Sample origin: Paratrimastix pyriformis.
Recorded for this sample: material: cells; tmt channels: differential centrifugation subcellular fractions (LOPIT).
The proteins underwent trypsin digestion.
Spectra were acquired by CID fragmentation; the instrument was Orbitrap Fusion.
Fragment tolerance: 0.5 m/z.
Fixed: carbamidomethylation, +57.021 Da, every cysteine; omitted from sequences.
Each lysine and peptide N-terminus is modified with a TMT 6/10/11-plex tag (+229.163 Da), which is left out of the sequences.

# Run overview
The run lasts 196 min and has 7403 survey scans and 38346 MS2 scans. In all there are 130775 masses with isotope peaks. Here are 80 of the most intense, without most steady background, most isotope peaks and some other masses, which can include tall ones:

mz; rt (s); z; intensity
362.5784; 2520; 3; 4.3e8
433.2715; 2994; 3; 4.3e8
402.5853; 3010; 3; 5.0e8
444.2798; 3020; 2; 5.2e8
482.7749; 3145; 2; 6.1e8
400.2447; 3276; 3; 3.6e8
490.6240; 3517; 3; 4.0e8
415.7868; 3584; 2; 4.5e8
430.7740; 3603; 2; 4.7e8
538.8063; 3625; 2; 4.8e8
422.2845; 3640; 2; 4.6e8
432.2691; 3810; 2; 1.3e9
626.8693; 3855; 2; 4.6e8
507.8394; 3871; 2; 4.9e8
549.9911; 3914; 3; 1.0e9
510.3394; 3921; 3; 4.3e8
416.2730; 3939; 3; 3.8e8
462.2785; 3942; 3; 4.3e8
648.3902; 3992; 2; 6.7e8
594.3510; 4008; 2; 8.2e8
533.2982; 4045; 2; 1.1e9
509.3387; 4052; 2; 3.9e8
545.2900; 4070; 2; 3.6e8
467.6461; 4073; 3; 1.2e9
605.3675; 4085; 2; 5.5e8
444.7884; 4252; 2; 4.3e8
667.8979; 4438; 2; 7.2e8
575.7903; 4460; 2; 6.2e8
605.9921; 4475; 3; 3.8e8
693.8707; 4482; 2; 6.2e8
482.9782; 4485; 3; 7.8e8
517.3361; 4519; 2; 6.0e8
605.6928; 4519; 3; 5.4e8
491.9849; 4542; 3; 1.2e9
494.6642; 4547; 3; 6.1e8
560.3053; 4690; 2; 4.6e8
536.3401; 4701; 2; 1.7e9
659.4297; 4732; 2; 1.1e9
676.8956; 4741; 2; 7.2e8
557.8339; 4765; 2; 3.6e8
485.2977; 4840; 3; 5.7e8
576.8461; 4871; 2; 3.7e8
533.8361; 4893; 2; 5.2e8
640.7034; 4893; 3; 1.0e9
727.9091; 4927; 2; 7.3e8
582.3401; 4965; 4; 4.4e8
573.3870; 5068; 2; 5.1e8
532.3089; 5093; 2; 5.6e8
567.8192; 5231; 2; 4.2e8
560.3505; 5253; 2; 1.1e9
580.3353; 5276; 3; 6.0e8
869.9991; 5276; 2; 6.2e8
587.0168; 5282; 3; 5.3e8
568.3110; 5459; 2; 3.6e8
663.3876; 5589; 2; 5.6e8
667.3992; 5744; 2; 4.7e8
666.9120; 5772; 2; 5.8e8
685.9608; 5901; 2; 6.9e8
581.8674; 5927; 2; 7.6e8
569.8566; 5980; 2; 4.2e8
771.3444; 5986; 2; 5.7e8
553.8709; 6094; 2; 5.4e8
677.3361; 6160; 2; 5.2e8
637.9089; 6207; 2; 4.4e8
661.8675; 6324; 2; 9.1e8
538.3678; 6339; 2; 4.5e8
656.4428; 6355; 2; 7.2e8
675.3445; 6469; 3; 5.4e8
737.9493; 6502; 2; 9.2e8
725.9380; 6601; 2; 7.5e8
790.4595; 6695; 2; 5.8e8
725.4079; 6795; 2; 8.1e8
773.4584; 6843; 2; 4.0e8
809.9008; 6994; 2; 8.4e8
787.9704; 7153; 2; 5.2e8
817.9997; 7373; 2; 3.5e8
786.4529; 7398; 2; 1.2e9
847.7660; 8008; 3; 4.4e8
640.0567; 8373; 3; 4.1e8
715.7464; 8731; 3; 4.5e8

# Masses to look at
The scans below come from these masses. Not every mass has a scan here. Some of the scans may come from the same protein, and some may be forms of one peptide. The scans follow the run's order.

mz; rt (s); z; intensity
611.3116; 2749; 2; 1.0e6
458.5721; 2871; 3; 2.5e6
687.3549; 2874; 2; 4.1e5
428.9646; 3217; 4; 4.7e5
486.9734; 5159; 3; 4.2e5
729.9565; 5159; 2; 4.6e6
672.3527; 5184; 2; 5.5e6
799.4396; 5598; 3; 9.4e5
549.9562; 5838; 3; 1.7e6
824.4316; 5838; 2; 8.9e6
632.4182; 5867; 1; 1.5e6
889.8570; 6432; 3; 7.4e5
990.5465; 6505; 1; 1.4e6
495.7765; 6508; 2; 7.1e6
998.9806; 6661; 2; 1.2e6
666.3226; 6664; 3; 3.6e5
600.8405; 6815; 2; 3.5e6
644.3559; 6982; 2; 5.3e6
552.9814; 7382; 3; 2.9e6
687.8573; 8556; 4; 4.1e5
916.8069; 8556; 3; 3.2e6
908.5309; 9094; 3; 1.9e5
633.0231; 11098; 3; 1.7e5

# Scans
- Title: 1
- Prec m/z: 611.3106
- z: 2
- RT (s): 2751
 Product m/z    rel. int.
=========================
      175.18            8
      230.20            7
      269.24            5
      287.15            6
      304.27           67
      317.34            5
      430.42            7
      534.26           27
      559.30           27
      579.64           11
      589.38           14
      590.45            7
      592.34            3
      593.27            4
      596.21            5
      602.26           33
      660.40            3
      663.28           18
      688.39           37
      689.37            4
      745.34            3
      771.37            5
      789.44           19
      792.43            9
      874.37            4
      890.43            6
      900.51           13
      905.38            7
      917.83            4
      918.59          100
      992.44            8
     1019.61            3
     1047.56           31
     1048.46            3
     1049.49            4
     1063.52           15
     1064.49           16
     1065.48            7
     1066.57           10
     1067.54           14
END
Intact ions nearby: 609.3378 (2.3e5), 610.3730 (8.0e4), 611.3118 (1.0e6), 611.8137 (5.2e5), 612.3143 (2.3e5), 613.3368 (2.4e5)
Peaks accounted for: [(175.18, "y1 +R"), (304.27, "y2 +E"), (534.26, "y4 +TE"), (663.28, "y5 +E"), (792.43, "y6 +E"), (905.38, "y7 +L"), (317.34, "b1 +S"), (430.42, "b2 +L"), (559.30, "b3 +E"), (688.39, "b4 +E"), (789.44, "b5 +T"), (918.59, "b6 +E"), (1047.56, "b7 +E"), (287.15, "y2-17"), (771.37, "b5-18"), (900.51, "b6-18"), (660.40, "a4"), (890.43, "a6"), (1019.61, "a7"), (602.26, "precursor-18(2+)"), (689.37, "b4 M+1"), (1048.46, "b7 M+1")]
Suggested sequence: SLEETEER
How sure: very high, 99%
From: HECT-type E3 ubiquitin transferase (PAPYR_297, A0ABQ8V1V1)

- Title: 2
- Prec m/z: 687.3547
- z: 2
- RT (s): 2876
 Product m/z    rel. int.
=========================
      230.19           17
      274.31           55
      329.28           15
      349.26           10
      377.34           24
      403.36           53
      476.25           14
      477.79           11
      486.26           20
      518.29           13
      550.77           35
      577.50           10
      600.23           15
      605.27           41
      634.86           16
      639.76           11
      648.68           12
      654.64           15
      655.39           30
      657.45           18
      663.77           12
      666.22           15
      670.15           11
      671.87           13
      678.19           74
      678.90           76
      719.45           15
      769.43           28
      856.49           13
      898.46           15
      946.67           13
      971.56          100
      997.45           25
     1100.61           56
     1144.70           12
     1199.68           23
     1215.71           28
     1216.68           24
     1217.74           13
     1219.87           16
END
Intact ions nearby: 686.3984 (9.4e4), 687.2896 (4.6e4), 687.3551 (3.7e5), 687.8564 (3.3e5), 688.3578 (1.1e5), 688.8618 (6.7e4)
Peaks accounted for: [(274.31, "y2 +VR"), (403.36, "y3 +E"), (518.29, "y4 +D"), (655.39, "y5 +H"), (769.43, "y6 +N"), (898.46, "y7 +E"), (997.45, "y8 +V"), (377.34, "b1 +F"), (476.25, "b2 +V"), (605.27, "b3 +E"), (719.45, "b4 +N"), (856.49, "b5 +H"), (971.56, "b6 +D"), (1100.61, "b7 +E"), (550.77, "b7(2+)"), (1199.68, "b8 +V"), (349.26, "a1"), (577.50, "a3"), (678.19, "precursor-18(2+)")]
Suggested sequence: FVENHDEVR
How sure: very high, 99%
From: Alpha amylase (PAPYR_4149, A0ABQ8UMR9)

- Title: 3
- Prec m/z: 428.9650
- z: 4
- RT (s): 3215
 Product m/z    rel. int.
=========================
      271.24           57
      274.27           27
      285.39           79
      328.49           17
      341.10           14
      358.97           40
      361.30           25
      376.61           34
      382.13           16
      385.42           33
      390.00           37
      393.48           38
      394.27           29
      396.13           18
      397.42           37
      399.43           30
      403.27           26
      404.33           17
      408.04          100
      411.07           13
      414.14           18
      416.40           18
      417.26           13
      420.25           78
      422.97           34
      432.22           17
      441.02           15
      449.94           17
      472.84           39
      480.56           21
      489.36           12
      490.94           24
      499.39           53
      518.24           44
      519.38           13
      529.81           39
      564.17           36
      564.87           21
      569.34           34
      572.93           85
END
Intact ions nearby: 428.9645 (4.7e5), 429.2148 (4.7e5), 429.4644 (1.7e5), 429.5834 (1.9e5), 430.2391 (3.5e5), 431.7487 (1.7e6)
Relative to scan 2, the neutral mass is about 339.14 Da heavier. The peaks in common include that scan's y2, y3 and y4.
Peaks accounted for: [(274.27, "y2 +VR"), (403.27, "y3 +E"), (518.24, "y4 +D"), (385.42, "y6(2+) +NH"), (449.94, "y7(2+) +E"), (499.39, "y8(2+) +V"), (572.93, "y9(2+) +F"), (361.30, "b1 +M"), (432.22, "b2 +A"), (569.34, "b3 +H"), (285.39, "b3(2+)"), (358.97, "b4(2+) +F"), (472.84, "b6(2+) +VE"), (529.81, "b7(2+) +N"), (519.38, "y4 M+1")]
Suggested sequence: MAHFVENHDEVR
How sure: very high, 99%
From: Alpha amylase (PAPYR_4149, A0ABQ8UMR9)

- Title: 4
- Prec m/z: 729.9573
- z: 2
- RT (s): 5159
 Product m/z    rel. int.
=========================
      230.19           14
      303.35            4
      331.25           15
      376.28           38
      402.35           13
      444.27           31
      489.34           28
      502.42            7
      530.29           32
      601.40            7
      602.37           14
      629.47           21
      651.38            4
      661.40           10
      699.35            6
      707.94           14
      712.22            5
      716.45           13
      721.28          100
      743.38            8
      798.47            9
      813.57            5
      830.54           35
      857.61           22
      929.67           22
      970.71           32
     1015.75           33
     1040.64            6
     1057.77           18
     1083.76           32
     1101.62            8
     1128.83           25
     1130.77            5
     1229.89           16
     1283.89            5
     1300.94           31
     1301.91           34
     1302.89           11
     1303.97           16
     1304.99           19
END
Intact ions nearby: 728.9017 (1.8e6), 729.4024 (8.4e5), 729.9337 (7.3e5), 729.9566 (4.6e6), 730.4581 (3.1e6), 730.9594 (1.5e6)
Peaks accounted for: [(376.28, "y1 +K"), (489.34, "y2 +L"), (602.37, "y3 +L"), (716.45, "y4 +N"), (830.54, "y5 +N"), (929.67, "y6 +V"), (1057.77, "y7 +Q"), (1128.83, "y8 +A"), (331.25, "b1 +T"), (402.35, "b2 +A"), (530.29, "b3 +Q"), (629.47, "b4 +V"), (743.38, "b5 +N"), (857.61, "b6 +N"), (970.71, "b7 +L"), (1083.76, "b8 +L"), (699.35, "y4-17"), (813.57, "y5-17"), (1040.64, "y7-17"), (303.35, "a1"), (502.42, "a3"), (601.40, "a4"), (721.28, "precursor-18(2+)")]
Suggested sequence: TAQVNNLLK
How sure: very high, 99%
From: Alpha amylase (PAPYR_4149, A0ABQ8UMR9)

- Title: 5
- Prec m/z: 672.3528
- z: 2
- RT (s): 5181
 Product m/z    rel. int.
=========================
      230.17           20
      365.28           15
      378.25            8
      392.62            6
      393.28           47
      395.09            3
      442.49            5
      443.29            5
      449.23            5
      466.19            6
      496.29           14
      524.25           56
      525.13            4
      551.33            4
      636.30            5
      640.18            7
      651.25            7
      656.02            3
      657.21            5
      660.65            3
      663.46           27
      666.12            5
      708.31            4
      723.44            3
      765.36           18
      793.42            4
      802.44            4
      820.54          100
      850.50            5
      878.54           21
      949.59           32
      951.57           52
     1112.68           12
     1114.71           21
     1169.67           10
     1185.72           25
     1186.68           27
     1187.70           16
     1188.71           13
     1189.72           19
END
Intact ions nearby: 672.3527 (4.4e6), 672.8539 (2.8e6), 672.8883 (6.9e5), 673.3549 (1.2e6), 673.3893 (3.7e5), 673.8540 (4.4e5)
Peaks accounted for: [(466.19, "y4"), (636.30, "y6 +GI"), (723.44, "y7 +S"), (820.54, "y8 +P"), (951.57, "y9 +M"), (393.28, "b1 +Y"), (524.25, "b2 +M"), (708.31, "b4 +PS"), (765.36, "b5 +G"), (878.54, "b6 +I"), (949.59, "b7 +A"), (1112.68, "b8 +Y"), (1169.67, "b9 +G"), (378.25, "y3-17"), (449.23, "y4-17"), (802.44, "y8-18"), (365.28, "a1"), (496.29, "a2"), (850.50, "a6"), (663.46, "precursor-18(2+)"), (525.13, "b2 M+1")]
Suggested sequence: YMPSGIAYGR
How sure: very high, 99%
From: Alpha amylase (PAPYR_4149, A0ABQ8UMR9)

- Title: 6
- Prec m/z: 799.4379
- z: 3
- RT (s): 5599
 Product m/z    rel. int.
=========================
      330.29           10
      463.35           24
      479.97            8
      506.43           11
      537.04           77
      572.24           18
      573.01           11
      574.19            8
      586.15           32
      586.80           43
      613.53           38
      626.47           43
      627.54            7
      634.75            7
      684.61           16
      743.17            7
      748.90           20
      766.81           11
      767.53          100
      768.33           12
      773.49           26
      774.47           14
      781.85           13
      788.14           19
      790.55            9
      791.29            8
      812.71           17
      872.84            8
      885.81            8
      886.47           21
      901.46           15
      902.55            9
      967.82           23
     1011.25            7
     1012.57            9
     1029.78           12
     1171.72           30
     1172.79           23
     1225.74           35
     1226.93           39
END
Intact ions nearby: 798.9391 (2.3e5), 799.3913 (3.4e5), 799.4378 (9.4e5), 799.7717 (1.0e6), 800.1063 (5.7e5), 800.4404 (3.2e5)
Peaks accounted for: [(463.35, "y2 +SK"), (626.47, "y3 +Y"), (773.49, "y4 +F"), (901.46, "y5 +Q"), (1029.78, "y6 +Q"), (1225.74, "y8 +PV"), (613.53, "y8(2+)"), (330.29, "b4(2+)"), (479.97, "b7(2+) +EAV"), (537.04, "b8(2+) +N"), (1171.72, "b9 +V"), (586.80, "b9(2+)"), (634.75, "b10(2+) +P"), (684.61, "b11(2+) +V"), (748.90, "b12(2+) +Q"), (812.71, "b13(2+) +Q"), (967.82, "b15(2+) +FY"), (1011.25, "b16(2+) +S"), (1012.57, "y6-17"), (627.54, "y3 M+1"), (774.47, "y4 M+1"), (902.55, "y5 M+1"), (1172.79, "b9 M+1")]
Suggested sequence: RSADEAVNVPVQQFYSK
How sure: very high, 99%
From: Alpha amylase (PAPYR_4149, A0ABQ8UMR9)

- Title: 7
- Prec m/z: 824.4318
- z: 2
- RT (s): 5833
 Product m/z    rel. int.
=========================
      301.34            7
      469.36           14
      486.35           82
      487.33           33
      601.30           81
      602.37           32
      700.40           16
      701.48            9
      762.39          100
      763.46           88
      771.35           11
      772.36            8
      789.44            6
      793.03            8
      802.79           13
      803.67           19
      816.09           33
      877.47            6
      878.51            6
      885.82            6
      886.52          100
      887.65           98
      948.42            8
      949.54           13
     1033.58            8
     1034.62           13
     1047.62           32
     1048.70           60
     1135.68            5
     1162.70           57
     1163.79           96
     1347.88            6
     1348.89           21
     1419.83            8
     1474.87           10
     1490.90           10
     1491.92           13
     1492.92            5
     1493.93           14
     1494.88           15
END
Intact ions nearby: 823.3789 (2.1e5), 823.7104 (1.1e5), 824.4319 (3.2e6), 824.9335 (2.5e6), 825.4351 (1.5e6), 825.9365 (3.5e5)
Peaks accounted for: [(762.39, "y6"), (877.47, "y7 +D"), (948.42, "y8 +A"), (1047.62, "y9 +V"), (1162.70, "y10 +D"), (1347.88, "y12 +GQ"), (301.34, "b1 +A"), (601.30, "b4 +GQD"), (700.40, "b5 +V"), (771.35, "b6 +A"), (886.52, "b7 +D"), (1033.58, "b8 +F"), (469.36, "b3-17 or y4-17"), (486.35, "y4 or b3"), (602.37, "b4 M+1"), (701.48, "b5 M+1")]
Suggested sequence: AGQDVADFEPTLR
How sure: very high, 99%
From: Nucleolar protein 58 (PAPYR_4660, A0ABQ8URK7)

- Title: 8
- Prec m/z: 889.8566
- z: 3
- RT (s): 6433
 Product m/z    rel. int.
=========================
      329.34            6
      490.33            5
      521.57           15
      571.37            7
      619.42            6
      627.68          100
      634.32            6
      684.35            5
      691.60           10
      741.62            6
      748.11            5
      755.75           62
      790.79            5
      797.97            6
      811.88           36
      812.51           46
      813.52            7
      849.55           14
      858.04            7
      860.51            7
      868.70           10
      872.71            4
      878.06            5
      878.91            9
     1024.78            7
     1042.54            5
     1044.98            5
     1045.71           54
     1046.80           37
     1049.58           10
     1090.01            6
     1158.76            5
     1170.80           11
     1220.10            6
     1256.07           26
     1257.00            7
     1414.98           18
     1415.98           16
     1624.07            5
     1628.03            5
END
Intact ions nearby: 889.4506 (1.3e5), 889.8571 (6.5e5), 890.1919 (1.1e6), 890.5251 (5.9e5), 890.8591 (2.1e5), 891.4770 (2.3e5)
Peaks accounted for: [(490.33, "y2 +NK"), (619.42, "y3 +E"), (849.55, "y5 +TE"), (1045.71, "y7 +PV"), (1158.76, "y8 +I"), (1414.98, "y11 +GAQ"), (1049.58, "y15(2+)"), (329.34, "b1 +V"), (571.37, "b3 +IE"), (684.35, "b4 +L"), (521.57, "b5(2+) +K"), (627.68, "b7(2+) +PD"), (691.60, "b9(2+) +GA"), (755.75, "b10(2+) +Q"), (811.88, "b11(2+) +I"), (860.51, "b12(2+) +P"), (1090.01, "b16(2+)"), (1024.78, "b5-17"), (1046.80, "y7 M+1"), (1415.98, "y11 M+1")]
Suggested sequence: VIELKPDGAQIPVTEENK
How sure: very high, 99%
From: HECT-type E3 ubiquitin transferase (PAPYR_297, A0ABQ8V1V1)

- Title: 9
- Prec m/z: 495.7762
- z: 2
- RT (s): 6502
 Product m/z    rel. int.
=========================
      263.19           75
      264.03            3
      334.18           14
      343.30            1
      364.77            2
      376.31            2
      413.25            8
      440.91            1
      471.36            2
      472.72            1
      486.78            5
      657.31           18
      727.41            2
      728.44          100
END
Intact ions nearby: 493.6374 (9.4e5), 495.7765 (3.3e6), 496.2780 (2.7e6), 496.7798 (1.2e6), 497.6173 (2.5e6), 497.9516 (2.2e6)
Peaks accounted for: [(263.19, "y2 +PF"), (334.18, "y3 +A"), (343.30, "b1 +L"), (471.36, "b2 +Q"), (657.31, "b4 +GE"), (728.44, "b5 +A"), (486.78, "precursor-18(2+)")]
Suggested sequence: LQGEAPF
How sure: very high, 98%
From: Ribosome production factor 1 (PAPYR_6219, A0ABQ8UI52)

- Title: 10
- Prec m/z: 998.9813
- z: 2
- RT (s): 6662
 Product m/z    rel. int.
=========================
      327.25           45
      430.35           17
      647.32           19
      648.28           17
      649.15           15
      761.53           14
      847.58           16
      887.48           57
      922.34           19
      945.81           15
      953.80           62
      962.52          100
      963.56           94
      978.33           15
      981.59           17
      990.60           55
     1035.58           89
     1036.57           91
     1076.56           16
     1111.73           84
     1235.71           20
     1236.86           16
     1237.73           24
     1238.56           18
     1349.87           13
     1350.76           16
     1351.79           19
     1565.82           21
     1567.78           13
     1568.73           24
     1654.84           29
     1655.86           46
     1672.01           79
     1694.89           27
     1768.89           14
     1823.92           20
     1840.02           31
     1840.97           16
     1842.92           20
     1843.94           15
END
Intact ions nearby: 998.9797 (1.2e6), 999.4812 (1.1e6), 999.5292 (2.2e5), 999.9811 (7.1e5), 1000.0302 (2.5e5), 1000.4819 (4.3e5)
Peaks accounted for: [(922.34, "y7"), (1035.58, "y8 +L"), (1237.73, "y10 +SD"), (1350.76, "y11 +L"), (1567.78, "y13 +GC"), (1654.84, "y14 +S"), (430.35, "b2 +LS"), (647.32, "b4 +GC"), (847.58, "b6 +LS"), (962.52, "b7 +D"), (1235.71, "b9 +LC"), (1236.86, "b9 M+1"), (1238.56, "y10 M+1")]
Suggested sequence: LSGCLSDLCLSEEER
How sure: very high, 99%
From: Vps52 (PAPYR_7985, A0ABQ8UE80)

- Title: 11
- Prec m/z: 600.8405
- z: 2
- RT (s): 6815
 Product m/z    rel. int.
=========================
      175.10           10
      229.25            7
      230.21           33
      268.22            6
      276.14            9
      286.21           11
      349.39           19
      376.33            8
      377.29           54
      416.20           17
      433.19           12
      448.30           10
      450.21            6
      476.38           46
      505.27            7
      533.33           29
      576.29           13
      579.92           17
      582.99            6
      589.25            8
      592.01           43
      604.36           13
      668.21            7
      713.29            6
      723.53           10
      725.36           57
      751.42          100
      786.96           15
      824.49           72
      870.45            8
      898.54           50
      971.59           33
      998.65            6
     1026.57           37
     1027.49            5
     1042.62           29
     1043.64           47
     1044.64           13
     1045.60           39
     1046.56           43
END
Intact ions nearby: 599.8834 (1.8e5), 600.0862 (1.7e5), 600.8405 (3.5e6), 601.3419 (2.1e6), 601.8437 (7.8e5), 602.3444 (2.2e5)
Peaks accounted for: [(175.10, "y1 +R"), (450.21, "y3 +FQ"), (725.36, "y6 +GAF"), (824.49, "y7 +V"), (377.29, "b1 +F"), (476.38, "b2 +V"), (533.33, "b3 +G"), (604.36, "b4 +A"), (751.42, "b5 +F"), (898.54, "b6 +F"), (1026.57, "b7 +Q"), (286.21, "y2-17"), (433.19, "y3-17"), (349.39, "a1"), (448.30, "a2"), (505.27, "a3"), (576.29, "a4"), (723.53, "a5"), (870.45, "a6"), (998.65, "a7"), (592.01, "precursor-18(2+)"), (1027.49, "b7 M+1")]
Suggested sequence: FVGAFFQR
How sure: very high, 99%
From: Ribosome production factor 1 (PAPYR_6219, A0ABQ8UI52)

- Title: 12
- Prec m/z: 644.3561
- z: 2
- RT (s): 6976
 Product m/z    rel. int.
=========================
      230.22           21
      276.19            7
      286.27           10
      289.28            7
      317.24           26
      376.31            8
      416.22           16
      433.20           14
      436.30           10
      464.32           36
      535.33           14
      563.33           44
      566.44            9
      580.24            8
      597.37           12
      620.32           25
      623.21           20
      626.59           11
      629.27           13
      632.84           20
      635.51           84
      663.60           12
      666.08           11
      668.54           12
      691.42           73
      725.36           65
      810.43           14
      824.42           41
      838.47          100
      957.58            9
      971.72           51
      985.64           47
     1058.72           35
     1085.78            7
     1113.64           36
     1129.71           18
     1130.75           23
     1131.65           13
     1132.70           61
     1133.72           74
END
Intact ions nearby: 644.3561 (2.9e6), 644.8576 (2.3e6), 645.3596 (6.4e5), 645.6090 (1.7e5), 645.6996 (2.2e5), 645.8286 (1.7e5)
Relative to scan 11, the neutral mass is about 87.03 Da heavier. Shared peaks include scan 11's y6 and y7. Shifted by that mass: that scan's b1 to 464.32 (b2 here), b2 to 563.33 (b3 here), b3 to 620.32 (b4 here), b4 to 691.42 (b5 here), b5 to 838.47 (b6 here).
Peaks accounted for: [(597.37, "y4"), (668.54, "y5 +A"), (725.36, "y6 +G"), (824.42, "y7 +V"), (971.72, "y8 +F"), (317.24, "b1 +S"), (464.32, "b2 +F"), (563.33, "b3 +V"), (620.32, "b4 +G"), (691.42, "b5 +A"), (838.47, "b6 +F"), (985.64, "b7 +F"), (1113.64, "b8 +Q"), (286.27, "y2-17"), (433.20, "y3-17"), (580.24, "y4-17"), (289.28, "a1"), (436.30, "a2"), (535.33, "a3"), (957.58, "a7"), (635.51, "precursor-18(2+)")]
Suggested sequence: SFVGAFFQR
How sure: very high, 99%
From: Ribosome production factor 1 (PAPYR_6219, A0ABQ8UI52)

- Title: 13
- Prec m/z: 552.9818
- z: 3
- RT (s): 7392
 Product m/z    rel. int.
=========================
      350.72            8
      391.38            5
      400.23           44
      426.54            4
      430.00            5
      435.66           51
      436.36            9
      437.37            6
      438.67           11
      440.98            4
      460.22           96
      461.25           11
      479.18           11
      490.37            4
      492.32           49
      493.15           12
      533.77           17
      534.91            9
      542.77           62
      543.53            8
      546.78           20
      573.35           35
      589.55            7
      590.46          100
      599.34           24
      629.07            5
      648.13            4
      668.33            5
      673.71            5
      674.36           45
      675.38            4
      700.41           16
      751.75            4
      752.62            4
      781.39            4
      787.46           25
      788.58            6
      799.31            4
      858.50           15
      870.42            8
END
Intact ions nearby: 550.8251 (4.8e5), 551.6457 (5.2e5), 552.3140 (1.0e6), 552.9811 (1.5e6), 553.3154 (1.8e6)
Peaks accounted for: [(460.22, "y4"), (573.35, "y5 +L"), (674.36, "y6 +T"), (787.46, "y7 +I"), (858.50, "y8 +A"), (430.00, "y8(2+)"), (479.18, "y9(2+) +V"), (700.41, "b6"), (350.72, "b6(2+)"), (799.31, "b7 +V"), (400.23, "b7(2+)"), (870.42, "b8 +A"), (435.66, "b8(2+)"), (492.32, "b9(2+) +I"), (542.77, "b10(2+) +T"), (599.34, "b11(2+) +L"), (648.13, "b12(2+) +P"), (391.38, "b7-18(2+)"), (533.77, "b10-18(2+)"), (590.46, "b11-18(2+)"), (461.25, "y4 M+1"), (675.38, "y6 M+1"), (788.58, "y7 M+1")]
Suggested sequence: ADAAAAVAITLPGMR
How sure: very high, 99%
From: Alpha amylase (PAPYR_4149, A0ABQ8UMR9)

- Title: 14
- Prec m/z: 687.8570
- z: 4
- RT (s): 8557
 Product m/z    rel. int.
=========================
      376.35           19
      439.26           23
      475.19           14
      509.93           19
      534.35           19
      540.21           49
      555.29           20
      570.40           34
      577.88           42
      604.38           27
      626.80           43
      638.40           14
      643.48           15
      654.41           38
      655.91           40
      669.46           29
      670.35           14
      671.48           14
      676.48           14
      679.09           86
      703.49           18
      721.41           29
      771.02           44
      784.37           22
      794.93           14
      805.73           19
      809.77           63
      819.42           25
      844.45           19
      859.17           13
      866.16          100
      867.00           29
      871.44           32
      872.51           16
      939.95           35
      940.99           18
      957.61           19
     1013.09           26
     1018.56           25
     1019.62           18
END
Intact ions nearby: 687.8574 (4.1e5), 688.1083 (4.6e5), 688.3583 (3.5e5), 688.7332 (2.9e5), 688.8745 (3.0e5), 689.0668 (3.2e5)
Peaks accounted for: [(439.26, "y3 +YTR"), (540.21, "y4 +T"), (669.46, "y5 +E"), (784.37, "y6 +D"), (871.44, "y7 +S"), (1018.56, "y8 +F"), (509.93, "y8(2+)"), (805.73, "y13(2+)"), (555.29, "b3 +IPD"), (654.41, "b4 +V"), (676.48, "b12(2+)"), (809.77, "b14(2+) +HE"), (866.16, "b15(2+) +L"), (939.95, "b16(2+) +F"), (570.40, "y14(3+) or b10(2+)"), (670.35, "y5 M+1"), (872.51, "y7 M+1"), (1019.62, "y8 M+1")]
Suggested sequence: IPDVAGSGNVVIHELFSDETYTR
How sure: very high, 99%
From: Alpha amylase (PAPYR_4149, A0ABQ8UMR9)

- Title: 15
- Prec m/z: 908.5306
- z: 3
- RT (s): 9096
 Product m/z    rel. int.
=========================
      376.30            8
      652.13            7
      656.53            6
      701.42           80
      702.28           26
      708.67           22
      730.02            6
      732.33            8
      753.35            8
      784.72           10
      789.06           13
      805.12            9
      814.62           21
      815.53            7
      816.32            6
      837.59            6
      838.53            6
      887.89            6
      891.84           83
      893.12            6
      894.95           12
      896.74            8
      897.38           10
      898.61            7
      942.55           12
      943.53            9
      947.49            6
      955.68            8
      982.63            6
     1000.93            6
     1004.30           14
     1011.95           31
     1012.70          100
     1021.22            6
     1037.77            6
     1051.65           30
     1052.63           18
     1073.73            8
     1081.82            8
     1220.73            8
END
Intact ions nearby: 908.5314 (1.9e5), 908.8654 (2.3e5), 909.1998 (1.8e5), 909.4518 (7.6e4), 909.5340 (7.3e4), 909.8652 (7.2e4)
Peaks accounted for: [(376.30, "y1 +K"), (701.42, "y4 +PVE"), (814.62, "y5 +L"), (942.55, "y6 +Q"), (1051.65, "b8"), (891.84, "b15(2+)"), (955.68, "b16(2+) +Q"), (1011.95, "b17(2+) +L"), (652.13, "b11-18(2+)"), (708.67, "b12-18(2+)"), (753.35, "y11(2+) or b13(2+)"), (702.28, "y4 M+1"), (815.53, "y5 M+1"), (943.53, "y6 M+1"), (1052.63, "b8 M+1")]
Suggested sequence: ALQLEGPLPATLANYQLPVEK
How sure: high, 90%
From: Uncharacterized protein (PAPYR_6768, A0ABQ8UJ51)

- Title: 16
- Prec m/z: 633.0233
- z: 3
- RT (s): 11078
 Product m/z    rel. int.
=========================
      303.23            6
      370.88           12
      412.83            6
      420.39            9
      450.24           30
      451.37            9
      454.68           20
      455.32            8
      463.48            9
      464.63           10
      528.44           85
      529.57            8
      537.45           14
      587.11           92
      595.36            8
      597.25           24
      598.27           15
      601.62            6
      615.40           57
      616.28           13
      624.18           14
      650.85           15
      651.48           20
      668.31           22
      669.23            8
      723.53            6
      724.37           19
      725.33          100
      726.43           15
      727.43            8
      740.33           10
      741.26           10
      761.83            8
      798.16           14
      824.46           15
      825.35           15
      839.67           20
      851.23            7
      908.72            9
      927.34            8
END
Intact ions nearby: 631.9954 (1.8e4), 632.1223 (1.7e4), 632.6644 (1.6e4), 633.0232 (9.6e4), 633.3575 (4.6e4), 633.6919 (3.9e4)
Against scan 12, this peptide measures about 609.35 Da heavier. The peaks in common include scan 12's y4, y5, y6 and y7.
Peaks accounted for: [(303.23, "y2 +QR"), (450.24, "y3 +F"), (597.25, "y4 +F"), (668.31, "y5 +A"), (725.33, "y6 +G"), (824.46, "y7 +V"), (412.83, "y7(2+)"), (740.33, "b5"), (537.45, "b8(2+) +VSF"), (587.11, "b9(2+) +V"), (615.40, "b10(2+) +G"), (650.85, "b11(2+) +A"), (724.37, "b12(2+) +F"), (798.16, "b13(2+) +F"), (723.53, "b5-17"), (528.44, "b8-18(2+)"), (451.37, "y3 M+1"), (669.23, "y5 M+1"), (726.43, "y6 M+1")]
Suggested sequence: PLNSVVSFVGAFFQR
How sure: very high, 99%
From: Ribosome production factor 1 (PAPYR_6219, A0ABQ8UI52)

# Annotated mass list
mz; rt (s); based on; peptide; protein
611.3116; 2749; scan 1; SLEETEER; HECT-type E3 ubiquitin transferase (A0ABQ8V1V1)
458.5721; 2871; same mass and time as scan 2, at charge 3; FVENHDEVR; Alpha amylase (A0ABQ8UMR9)
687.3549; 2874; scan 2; FVENHDEVR; Alpha amylase (A0ABQ8UMR9)
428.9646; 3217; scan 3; MAHFVENHDEVR; Alpha amylase (A0ABQ8UMR9)
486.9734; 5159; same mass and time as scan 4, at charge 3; TAQVNNLLK; Alpha amylase (A0ABQ8UMR9)
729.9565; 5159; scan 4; TAQVNNLLK; Alpha amylase (A0ABQ8UMR9)
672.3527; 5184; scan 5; YMPSGIAYGR; Alpha amylase (A0ABQ8UMR9)
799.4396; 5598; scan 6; RSADEAVNVPVQQFYSK; Alpha amylase (A0ABQ8UMR9)
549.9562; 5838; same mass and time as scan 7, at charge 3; AGQDVADFEPTLR; Nucleolar protein 58 (A0ABQ8URK7)
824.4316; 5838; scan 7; AGQDVADFEPTLR; Nucleolar protein 58 (A0ABQ8URK7)
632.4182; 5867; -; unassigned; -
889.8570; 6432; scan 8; VIELKPDGAQIPVTEENK; HECT-type E3 ubiquitin transferase (A0ABQ8V1V1)
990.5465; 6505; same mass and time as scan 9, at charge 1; LQGEAPF; Ribosome production factor 1 (A0ABQ8UI52)
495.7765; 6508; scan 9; LQGEAPF; Ribosome production factor 1 (A0ABQ8UI52)
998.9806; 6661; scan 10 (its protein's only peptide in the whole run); LSGCLSDLCLSEEER; Vps52 (A0ABQ8UE80) (rests on one peptide)
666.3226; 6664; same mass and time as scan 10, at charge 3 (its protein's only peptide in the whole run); LSGCLSDLCLSEEER; Vps52 (A0ABQ8UE80) (rests on one peptide)
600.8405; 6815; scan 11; FVGAFFQR; Ribosome production factor 1 (A0ABQ8UI52)
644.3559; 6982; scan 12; SFVGAFFQR; Ribosome production factor 1 (A0ABQ8UI52)
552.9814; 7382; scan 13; ADAAAAVAITLPGMR; Alpha amylase (A0ABQ8UMR9)
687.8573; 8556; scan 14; IPDVAGSGNVVIHELFSDETYTR; Alpha amylase (A0ABQ8UMR9)
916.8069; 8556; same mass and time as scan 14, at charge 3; IPDVAGSGNVVIHELFSDETYTR; Alpha amylase (A0ABQ8UMR9)
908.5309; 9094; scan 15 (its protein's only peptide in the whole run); ALQLEGPLPATLANYQLPVEK; Uncharacterized protein (A0ABQ8UJ51) (rests on one peptide)
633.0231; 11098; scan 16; PLNSVVSFVGAFFQR; Ribosome production factor 1 (A0ABQ8UI52)

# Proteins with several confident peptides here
- Scans 1 and 8: 2 peptides of HECT-type E3 ubiquitin transferase (PAPYR_297, A0ABQ8V1V1). These scans cover residues 579-596 and 745-752 of its 767 residues.
- Scans 2, 3, 4, 5, 6, 13 and 14: 7 peptides of Alpha amylase (PAPYR_4149, A0ABQ8UMR9). These scans cover residues 181-190, 212-220, 329-340, 351-365, 385-401 and 460-482 of its 507 residues.
- Scans 9, 11, 12 and 16: 4 peptides of Ribosome production factor 1 (PAPYR_6219, A0ABQ8UI52). These scans cover residues 1424-1438 and 1447-1453 of its 1488 residues.